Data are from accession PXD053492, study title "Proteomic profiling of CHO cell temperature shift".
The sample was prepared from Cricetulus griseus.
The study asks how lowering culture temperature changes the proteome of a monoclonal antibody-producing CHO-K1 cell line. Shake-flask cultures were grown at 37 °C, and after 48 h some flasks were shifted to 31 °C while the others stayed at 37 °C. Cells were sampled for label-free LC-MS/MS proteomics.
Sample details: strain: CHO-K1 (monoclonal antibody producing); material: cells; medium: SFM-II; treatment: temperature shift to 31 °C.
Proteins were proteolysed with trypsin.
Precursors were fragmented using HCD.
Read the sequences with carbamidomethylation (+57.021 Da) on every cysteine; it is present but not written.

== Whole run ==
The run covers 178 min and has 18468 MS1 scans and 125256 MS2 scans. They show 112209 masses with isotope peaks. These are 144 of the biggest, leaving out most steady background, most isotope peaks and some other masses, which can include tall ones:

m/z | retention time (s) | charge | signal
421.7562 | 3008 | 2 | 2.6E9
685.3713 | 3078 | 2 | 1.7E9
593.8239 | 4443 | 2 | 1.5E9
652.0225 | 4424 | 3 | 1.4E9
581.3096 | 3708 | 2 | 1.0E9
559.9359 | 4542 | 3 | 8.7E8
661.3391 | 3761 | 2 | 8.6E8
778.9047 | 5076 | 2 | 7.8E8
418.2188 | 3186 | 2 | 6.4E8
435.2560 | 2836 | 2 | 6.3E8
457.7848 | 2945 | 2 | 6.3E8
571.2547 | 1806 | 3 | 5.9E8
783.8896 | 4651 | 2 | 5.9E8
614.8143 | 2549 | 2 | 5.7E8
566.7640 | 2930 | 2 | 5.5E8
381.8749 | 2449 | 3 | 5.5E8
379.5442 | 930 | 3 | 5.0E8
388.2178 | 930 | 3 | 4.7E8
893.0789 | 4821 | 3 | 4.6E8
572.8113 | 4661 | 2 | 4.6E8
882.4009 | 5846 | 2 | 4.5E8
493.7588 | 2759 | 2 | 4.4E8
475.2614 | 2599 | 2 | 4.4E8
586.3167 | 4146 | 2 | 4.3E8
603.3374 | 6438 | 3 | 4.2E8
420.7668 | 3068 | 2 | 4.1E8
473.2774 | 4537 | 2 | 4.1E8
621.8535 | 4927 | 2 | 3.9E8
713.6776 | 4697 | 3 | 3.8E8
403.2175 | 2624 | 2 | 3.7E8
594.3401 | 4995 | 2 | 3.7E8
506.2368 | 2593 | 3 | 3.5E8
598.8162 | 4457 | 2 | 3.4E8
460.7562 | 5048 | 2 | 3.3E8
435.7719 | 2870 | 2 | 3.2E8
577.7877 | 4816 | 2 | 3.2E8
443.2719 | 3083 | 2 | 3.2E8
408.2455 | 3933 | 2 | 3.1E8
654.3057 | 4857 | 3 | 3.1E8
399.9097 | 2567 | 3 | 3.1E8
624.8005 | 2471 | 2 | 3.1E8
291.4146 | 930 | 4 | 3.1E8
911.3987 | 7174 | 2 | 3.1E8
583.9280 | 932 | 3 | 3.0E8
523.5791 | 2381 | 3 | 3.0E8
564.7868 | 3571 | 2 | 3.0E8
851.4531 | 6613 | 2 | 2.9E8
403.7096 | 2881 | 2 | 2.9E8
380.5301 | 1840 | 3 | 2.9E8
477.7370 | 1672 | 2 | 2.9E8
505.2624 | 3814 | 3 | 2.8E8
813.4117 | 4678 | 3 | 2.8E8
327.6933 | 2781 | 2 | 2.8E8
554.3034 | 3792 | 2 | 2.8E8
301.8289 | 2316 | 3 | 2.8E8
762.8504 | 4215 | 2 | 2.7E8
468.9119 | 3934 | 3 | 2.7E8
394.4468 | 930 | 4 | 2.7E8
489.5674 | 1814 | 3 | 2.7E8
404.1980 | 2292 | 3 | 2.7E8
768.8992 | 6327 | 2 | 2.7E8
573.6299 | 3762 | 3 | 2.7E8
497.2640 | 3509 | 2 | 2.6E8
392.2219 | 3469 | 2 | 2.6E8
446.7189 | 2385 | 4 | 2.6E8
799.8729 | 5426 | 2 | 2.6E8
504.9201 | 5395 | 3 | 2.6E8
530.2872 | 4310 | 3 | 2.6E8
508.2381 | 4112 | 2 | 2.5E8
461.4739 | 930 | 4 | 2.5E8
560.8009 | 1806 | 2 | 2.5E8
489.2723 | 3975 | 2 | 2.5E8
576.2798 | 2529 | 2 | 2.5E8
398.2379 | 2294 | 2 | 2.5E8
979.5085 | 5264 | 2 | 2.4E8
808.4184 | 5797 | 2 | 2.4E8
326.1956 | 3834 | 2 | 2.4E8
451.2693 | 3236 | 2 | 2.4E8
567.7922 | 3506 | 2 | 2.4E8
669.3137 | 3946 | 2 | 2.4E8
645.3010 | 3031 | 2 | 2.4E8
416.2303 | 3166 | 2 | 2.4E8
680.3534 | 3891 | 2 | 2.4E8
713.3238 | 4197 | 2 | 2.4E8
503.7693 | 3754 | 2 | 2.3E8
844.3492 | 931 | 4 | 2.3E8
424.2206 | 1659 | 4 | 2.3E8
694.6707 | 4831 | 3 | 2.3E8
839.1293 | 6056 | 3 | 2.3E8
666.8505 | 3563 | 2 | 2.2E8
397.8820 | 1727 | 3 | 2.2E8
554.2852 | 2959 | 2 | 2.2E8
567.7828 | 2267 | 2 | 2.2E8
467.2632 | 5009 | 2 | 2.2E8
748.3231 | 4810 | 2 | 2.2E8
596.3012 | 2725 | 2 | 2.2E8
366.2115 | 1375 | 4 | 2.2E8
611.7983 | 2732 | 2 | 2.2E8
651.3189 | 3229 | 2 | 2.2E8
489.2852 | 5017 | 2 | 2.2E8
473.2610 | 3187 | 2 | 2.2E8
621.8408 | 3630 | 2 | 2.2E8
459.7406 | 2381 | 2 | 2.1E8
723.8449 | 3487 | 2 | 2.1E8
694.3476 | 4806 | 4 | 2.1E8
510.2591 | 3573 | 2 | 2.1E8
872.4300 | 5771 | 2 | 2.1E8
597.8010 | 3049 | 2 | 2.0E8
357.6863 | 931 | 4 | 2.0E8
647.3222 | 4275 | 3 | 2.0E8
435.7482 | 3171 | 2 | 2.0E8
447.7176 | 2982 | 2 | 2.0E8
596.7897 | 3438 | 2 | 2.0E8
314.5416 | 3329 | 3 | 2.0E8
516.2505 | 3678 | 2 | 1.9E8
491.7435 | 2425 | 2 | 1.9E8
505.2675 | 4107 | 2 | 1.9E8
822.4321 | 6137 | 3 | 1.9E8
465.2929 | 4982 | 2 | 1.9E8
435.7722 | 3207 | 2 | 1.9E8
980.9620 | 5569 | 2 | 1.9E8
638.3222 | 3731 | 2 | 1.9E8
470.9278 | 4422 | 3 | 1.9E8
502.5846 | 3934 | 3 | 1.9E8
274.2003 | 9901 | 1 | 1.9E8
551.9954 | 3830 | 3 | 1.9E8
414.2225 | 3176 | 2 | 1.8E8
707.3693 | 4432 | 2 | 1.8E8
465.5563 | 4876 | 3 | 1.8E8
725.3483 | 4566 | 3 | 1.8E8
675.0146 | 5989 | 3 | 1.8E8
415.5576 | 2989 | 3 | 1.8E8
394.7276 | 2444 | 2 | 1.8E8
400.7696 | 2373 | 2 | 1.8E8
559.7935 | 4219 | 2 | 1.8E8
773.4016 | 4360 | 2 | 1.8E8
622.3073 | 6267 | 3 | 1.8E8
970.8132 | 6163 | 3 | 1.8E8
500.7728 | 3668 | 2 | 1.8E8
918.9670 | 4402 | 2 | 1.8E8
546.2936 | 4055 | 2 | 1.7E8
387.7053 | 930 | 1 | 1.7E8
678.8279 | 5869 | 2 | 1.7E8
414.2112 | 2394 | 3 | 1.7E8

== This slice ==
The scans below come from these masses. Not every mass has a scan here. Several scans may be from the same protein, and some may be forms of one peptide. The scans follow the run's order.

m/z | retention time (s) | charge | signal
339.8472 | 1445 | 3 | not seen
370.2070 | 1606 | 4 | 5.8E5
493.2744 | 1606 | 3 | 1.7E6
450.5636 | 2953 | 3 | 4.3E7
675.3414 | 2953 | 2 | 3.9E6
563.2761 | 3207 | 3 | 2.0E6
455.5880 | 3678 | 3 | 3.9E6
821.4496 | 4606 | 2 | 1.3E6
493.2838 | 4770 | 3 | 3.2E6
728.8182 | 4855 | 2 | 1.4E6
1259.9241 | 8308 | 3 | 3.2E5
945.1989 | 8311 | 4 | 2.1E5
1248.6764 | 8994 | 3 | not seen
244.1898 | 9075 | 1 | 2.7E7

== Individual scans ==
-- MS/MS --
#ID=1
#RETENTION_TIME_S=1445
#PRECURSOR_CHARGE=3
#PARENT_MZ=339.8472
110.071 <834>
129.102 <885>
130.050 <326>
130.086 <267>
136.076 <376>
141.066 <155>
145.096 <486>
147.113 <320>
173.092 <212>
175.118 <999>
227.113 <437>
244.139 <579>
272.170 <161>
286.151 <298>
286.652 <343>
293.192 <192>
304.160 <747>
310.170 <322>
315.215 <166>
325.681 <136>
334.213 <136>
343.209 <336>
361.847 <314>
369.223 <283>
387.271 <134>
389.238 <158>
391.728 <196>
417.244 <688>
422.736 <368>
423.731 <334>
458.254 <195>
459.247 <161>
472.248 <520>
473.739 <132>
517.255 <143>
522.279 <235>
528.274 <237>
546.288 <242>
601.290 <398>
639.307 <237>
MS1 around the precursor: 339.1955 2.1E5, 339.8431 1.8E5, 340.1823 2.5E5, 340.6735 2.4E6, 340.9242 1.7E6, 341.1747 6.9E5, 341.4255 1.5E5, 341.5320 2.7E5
Interpreted peaks:
* 175.118 = y1
* 304.160 = y2
* 417.244 = y3
* 546.288 = y4
* 244.139 = b2
* 343.209 = b3
* 472.248 = b4
* 601.290 = b5
* 286.151 = y2-H2O
* 528.274 = y4-H2O
* 227.113 = b2-NH3
* 315.215 = a3
Best hit: SRVEELER 99%
Protein: Dynactin 3 (Dctn3, A0A3L7I3D1)

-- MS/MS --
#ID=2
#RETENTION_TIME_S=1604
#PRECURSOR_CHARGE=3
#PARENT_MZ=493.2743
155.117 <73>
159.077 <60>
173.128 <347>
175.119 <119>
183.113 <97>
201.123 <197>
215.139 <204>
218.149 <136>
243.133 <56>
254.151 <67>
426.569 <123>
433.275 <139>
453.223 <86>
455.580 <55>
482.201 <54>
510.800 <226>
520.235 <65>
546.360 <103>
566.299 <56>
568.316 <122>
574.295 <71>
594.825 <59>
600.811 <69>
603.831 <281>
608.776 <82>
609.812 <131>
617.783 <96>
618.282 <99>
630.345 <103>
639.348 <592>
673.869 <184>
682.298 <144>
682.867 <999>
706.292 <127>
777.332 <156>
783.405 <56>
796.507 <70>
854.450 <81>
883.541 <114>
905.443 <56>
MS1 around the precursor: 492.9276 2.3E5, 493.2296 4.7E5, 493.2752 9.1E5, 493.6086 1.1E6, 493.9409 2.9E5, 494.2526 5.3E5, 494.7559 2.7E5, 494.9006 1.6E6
Interpreted peaks:
* 218.149 = y2
* 433.275 = y4
* 546.360 = y5
* 796.507 = y7
* 883.541 = y8
* 510.800 = y9^2
* 568.316 = y10^2
* 603.831 = y11^2
* 639.348 = y12^2
* 426.569 = y12^3
* 682.867 = y13^2
* 455.580 = y13^3
* 201.123 = b2
* 594.825 = y11-H2O^2
* 630.345 = y12-H2O^2
* 673.869 = y13-H2O^2
* 183.113 = b2-H2O
* 254.151 = b3-H2O
* 173.128 = a2
* 159.077 = int. SA
Best hit: LSAADHSLHLSKAK 99%
Protein: thioredoxin-dependent peroxiredoxin (Prdx4, A0A9J7GJH0)

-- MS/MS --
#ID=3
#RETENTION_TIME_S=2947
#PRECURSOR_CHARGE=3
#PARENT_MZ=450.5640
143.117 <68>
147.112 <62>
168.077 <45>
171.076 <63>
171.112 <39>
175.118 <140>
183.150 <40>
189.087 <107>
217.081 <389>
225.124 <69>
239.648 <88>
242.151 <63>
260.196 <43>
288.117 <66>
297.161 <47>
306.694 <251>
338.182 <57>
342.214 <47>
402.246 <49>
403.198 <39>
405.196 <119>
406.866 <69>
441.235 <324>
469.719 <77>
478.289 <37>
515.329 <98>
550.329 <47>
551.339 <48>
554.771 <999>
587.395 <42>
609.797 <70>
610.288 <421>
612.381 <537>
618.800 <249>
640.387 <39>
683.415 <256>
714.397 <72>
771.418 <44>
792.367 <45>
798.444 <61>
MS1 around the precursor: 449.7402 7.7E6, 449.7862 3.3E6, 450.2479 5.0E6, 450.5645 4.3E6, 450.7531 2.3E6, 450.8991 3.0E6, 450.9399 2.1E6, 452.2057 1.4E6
Interpreted peaks:
* 175.118 = y1
* 478.289 = y3
* 239.648 = y3^2
* 297.161 = y4^2
* 405.196 = y6^2
* 469.719 = y7^2
* 554.771 = y9^2
* 618.800 = y10^2
* 242.151 = b2
* 792.367 = y6-NH3
* 609.797 = y10-H2O^2
* 610.288 = y10-NH3^2
* 225.124 = b2-NH3
* 143.117 = int. GL-CO
* 171.112 = int. GL
* 189.087 = int. ES-CO
* 217.081 = int. ES
Best hit: LQGLESEDRFR 99%
Protein: thioredoxin-dependent peroxiredoxin (Prdx4, A0A9J7GJH0)

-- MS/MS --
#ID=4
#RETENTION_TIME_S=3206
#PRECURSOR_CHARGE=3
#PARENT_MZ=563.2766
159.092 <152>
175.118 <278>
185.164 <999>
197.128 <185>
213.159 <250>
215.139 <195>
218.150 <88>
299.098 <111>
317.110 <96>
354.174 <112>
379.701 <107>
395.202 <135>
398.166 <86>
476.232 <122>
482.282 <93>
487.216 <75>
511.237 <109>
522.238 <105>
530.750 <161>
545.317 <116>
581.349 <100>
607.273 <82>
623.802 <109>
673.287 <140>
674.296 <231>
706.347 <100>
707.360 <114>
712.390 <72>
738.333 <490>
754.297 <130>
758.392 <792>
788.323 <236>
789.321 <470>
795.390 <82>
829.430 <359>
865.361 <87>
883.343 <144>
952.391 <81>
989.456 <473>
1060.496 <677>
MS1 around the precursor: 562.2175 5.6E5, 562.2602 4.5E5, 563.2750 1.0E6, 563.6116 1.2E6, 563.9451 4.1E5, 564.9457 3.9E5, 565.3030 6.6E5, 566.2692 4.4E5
Interpreted peaks:
* 175.118 = y1
* 758.392 = y6
* 379.701 = y6^2
* 829.430 = y7
* 989.456 = y8
* 1060.496 = y9
* 530.750 = y9^2
* 623.802 = y11^2
* 738.333 = y14^2
* 213.159 = b2
* 522.238 = y9-NH3^2
* 185.164 = a2
* 197.128 = int. PV
* 317.110 = int. GGDS
Best hit: VLGGDSVACAPVSHYR 90%
Protein: GRAM domain-containing protein 3 (I79_003936, G3H1B1)

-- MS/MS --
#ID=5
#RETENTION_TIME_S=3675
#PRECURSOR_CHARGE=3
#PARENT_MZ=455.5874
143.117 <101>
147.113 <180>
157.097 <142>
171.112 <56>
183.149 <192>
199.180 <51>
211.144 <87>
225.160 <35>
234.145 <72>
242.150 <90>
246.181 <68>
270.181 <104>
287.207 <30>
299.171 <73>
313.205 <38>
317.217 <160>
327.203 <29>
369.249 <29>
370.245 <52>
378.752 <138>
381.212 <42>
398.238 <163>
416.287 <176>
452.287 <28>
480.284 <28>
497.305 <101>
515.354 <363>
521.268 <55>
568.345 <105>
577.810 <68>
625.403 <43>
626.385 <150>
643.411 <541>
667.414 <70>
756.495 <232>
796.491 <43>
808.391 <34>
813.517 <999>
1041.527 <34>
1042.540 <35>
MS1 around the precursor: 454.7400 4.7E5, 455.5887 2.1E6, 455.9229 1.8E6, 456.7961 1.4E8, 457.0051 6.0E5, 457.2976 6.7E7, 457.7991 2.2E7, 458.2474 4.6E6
Interpreted peaks:
* 147.113 = y1
* 234.145 = y2
* 1041.527 = y9
* 521.268 = y9^2
* 577.810 = y10^2
* 211.144 = b2
* 183.149 = a2
Best hit: PLLSDLNHQISK 55%
Protein: thioredoxin-dependent peroxiredoxin (Prdx4, A0A9J7GJH0), if the peptide is right

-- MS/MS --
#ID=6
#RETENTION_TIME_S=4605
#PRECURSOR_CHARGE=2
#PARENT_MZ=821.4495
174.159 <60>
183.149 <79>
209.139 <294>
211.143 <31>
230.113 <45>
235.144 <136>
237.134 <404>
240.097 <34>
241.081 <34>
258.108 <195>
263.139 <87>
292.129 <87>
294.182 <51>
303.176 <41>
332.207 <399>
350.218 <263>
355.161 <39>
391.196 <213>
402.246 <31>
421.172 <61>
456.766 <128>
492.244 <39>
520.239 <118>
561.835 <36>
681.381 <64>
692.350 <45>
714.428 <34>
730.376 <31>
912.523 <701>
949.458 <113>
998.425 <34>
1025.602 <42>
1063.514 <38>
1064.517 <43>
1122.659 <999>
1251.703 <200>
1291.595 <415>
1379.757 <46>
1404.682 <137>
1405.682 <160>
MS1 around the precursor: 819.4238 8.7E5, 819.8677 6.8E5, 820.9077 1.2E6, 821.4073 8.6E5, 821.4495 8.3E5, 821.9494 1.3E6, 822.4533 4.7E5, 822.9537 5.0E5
Interpreted peaks: none
Best hit: unknown
Part of the spectrum fits: HVIPMNPNTDDLFK (2+), giving b2 237.134, y2 294.182, b3 350.218, b6 692.350, y8 949.458, y11 1291.595, y12 1404.682

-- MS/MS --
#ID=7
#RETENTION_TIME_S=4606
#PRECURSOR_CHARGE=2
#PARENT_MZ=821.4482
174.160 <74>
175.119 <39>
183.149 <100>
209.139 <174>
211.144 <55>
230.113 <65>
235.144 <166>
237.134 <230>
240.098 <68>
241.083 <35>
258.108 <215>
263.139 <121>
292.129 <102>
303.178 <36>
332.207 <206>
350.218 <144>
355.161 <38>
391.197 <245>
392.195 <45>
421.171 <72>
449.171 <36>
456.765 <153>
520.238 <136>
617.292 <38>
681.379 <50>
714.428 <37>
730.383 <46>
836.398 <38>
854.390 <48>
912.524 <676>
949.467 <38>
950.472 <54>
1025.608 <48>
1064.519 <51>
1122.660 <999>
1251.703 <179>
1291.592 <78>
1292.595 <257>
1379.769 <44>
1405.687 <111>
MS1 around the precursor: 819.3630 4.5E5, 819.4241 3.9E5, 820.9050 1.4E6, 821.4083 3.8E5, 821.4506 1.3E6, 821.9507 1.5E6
Interpreted peaks: none
Best hit: no confident match

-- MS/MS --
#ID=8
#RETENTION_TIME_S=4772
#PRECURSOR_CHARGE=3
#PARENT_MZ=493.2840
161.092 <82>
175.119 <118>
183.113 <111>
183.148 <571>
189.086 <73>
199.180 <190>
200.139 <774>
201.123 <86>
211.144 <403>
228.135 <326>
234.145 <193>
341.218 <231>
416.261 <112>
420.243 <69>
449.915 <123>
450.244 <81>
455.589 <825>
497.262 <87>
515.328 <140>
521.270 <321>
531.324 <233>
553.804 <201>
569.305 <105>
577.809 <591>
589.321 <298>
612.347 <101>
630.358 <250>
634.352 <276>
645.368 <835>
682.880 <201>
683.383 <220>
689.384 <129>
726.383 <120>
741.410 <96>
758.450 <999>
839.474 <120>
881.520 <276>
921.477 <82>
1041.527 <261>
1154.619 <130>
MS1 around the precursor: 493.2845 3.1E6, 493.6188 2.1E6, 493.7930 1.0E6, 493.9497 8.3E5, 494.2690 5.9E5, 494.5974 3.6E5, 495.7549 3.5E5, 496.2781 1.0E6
Interpreted peaks:
* 234.145 = y2
* 612.347 = y5
* 726.383 = y6
* 839.474 = y7
* 420.243 = y7^2
* 1041.527 = y9
* 521.270 = y9^2
* 1154.619 = y10
* 577.809 = y10^2
* 634.352 = y11^2
* 682.880 = y12^2
* 455.589 = y12^3
* 211.144 = b2
* 569.305 = y10-NH3^2
* 183.148 = a2
* 683.383 = y12^2+i
Best hit: IPLLSDLNHQISK 99%
Protein: thioredoxin-dependent peroxiredoxin (Prdx4, A0A9J7GJH0)
Probably co-isolated: NLLNSVIGR (2+), giving y1 175.119, b2 228.135, b3 341.218, y5 531.324, y6 645.368, y7 758.450

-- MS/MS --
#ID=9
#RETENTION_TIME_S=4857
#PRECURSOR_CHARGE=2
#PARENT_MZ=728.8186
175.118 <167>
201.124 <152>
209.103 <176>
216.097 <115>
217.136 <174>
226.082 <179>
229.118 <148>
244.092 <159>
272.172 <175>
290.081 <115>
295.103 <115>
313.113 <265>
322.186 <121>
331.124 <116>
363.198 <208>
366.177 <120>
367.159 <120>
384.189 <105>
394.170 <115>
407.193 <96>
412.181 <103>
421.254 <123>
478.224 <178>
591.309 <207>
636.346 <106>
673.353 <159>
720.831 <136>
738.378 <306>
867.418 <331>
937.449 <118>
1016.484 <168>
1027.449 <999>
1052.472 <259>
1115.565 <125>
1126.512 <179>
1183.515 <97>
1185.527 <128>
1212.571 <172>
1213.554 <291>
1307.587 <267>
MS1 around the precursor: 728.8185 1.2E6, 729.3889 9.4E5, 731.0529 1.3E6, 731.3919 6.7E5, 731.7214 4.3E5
Interpreted peaks:
* 175.118 = y1
* 363.198 = y3
* 478.224 = y4
* 591.309 = y5
* 738.378 = y6
* 867.418 = y7
* 1027.449 = y8
* 1126.512 = y9
* 1213.554 = y10
* 244.092 = b2
* 331.124 = b3
* 226.082 = b2-H2O
* 313.113 = b3-H2O
* 412.181 = b4-H2O
* 216.097 = a2
* 201.124 = int. LD-CO
* 229.118 = int. LD
* 290.081 = int. CE
Best hit: ENSVCEFLDSTR 99%
Protein: Protein PML (I79_008968, G3HEI4)

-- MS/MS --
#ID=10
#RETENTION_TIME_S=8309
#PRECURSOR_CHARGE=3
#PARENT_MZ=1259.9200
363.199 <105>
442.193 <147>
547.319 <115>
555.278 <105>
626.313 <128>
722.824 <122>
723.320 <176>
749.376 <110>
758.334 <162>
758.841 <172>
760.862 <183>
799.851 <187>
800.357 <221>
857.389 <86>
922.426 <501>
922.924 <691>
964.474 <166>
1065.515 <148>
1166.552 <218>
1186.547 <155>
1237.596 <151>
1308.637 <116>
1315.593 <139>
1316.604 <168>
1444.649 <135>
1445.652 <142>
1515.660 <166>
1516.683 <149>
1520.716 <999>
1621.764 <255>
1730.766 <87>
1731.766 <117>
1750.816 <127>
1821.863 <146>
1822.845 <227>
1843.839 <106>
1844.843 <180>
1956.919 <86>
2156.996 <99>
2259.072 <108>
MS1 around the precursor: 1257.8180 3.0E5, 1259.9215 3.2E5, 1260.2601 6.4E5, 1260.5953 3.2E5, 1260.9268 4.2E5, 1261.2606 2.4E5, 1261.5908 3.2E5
Interpreted peaks:
* 363.199 = y3
* 547.319 = y5
* 749.376 = y7
* 964.474 = y9
* 1065.515 = y10
* 1166.552 = y11
* 1237.596 = y12
* 1308.637 = y13
* 1520.716 = y15
* 760.862 = y15^2
* 1621.764 = y16
* 1750.816 = y17
* 1821.863 = y18
* 442.193 = b5
* 555.278 = b6
* 626.313 = b7
* 1186.547 = b11
* 1315.593 = b12
* 1444.649 = b13
* 722.824 = b13^2
* 1515.660 = b14
* 758.334 = b14^2
* 1730.766 = b16
* 1843.839 = b17
* 922.426 = b17^2
* 1956.919 = b18
* 2156.996 = b20
* 799.851 = b15-H2O^2
* 723.320 = b13^2+i
* 758.841 = b14^2+i
* 800.357 = b15-H2O^2+i
* 922.924 = b17^2+i
* 1316.604 = b12+i
* 1445.652 = b13+i
* 1731.766 = b16+i
* 1844.843 = b17+i
Best hit: [Acetyl]-AAADALAFHEFEEATNLLAETPDAATTSQSDALTSR 99%
Protein: Protein YIPF (Yipf2, A0A061I5R9)

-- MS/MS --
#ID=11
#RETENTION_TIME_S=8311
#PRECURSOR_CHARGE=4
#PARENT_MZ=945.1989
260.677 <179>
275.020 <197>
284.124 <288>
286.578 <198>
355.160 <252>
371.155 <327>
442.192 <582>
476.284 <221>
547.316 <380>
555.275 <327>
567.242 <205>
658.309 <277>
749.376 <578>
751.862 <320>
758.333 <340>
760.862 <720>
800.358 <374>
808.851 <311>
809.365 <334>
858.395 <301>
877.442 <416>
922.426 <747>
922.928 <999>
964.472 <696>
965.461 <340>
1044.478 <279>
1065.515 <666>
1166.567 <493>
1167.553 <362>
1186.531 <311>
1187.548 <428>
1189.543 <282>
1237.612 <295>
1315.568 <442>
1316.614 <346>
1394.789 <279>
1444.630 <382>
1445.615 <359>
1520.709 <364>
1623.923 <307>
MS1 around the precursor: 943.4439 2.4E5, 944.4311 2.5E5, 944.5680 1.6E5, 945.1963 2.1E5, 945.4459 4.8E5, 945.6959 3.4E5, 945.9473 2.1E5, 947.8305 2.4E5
The same neutral mass as scan 10, in a different charge state and at about the same time. Recurring here: that scan's y5, y7, y9, y10, y11, y12, y15 and y15^2.
Interpreted peaks:
* 476.284 = y4
* 547.316 = y5
* 749.376 = y7
* 877.442 = y8
* 964.472 = y9
* 1065.515 = y10
* 1166.567 = y11
* 1237.612 = y12
* 1520.709 = y15
* 760.862 = y15^2
* 1167.553 = y23^2
* 371.155 = b4
* 442.192 = b5
* 555.275 = b6
* 1186.531 = b11
* 658.309 = b12^2
* 1444.630 = b13
* 758.333 = b14^2
* 808.851 = b15^2
* 922.426 = b17^2
* 751.862 = y15-H2O^2
* 284.124 = int. PDA
* 355.160 = int. PDAA
* 922.928 = b17^2+i
Best hit: [Acetyl]-AAADALAFHEFEEATNLLAETPDAATTSQSDALTSR 99%
Protein: Protein YIPF (Yipf2, A0A061I5R9)

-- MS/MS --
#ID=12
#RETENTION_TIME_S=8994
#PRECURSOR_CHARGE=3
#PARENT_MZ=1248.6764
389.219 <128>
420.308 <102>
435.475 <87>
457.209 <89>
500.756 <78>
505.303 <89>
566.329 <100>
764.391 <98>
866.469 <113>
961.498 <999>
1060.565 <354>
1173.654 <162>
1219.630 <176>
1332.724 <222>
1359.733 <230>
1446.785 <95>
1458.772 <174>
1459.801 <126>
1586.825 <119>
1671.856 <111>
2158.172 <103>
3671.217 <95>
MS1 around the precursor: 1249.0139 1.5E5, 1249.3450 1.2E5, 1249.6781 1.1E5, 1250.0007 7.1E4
Interpreted peaks:
* 505.303 = y5
* 961.498 = y9
* 1060.565 = y10
* 1173.654 = y11
* 1359.733 = y13
* 1458.772 = y14
* 1586.825 = y15
* 389.219 = b3
* 1219.630 = b10
* 1332.724 = b11
* 457.209 = int. PMLD
Best hit: LQFILAEEQFILSQAALLQQVDALVPMLDSASIK as its M+1 isotope 75%; else LQFILAEEQFILSQAALLQ[Deamidated]QVDALVPMLDSASIK 5%
A deamidated peptide is hard to tell from a heavier isotope of the unmodified one.
Protein: Dynactin 3 (Dctn3, A0A3L7I3D1)

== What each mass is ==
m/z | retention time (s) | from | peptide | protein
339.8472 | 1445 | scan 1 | SRVEELER | Dctn3
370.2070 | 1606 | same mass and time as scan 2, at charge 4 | LSAADHSLHLSKAK | Prdx4
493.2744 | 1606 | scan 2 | LSAADHSLHLSKAK | Prdx4
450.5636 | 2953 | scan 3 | LQGLESEDRFR | Prdx4
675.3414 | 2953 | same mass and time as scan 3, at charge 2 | LQGLESEDRFR | Prdx4
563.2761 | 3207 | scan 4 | VLGGDSVACAPVSHYR | GRAM domain-containing protein 3 (G3H1B1)
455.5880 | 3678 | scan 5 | PLLSDLNHQISK (uncertain) | Prdx4, if the peptide is right
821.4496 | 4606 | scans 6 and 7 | not assigned | -
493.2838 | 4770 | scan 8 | IPLLSDLNHQISK | Prdx4
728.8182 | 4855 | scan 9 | ENSVCEFLDSTR | Protein PML (G3HEI4)
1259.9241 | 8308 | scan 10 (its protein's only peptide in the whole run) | [Acetyl]-AAADALAFHEFEEATNLLAETPDAATTSQSDALTSR | Yipf2 (rests on one peptide)
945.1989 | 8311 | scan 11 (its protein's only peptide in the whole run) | [Acetyl]-AAADALAFHEFEEATNLLAETPDAATTSQSDALTSR | Yipf2 (rests on one peptide)
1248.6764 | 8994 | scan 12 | LQFILAEEQFILSQAALLQQVDALVPMLDSASIK as its M+1 isotope (uncertain) | Dctn3
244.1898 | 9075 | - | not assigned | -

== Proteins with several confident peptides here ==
- Scans 1 and 12: 2 peptides of Dynactin 3 (Dctn3, A0A3L7I3D1). These scans cover residues 12-19 and 84-117 of its 186 residues.
- Scans 2, 3 and 8: 3 peptides of thioredoxin-dependent peroxiredoxin (Prdx4, A0A9J7GJH0). These scans cover residues 38-48, 70-83 and 202-214 of its 299 residues. Scan 5 may belong here too.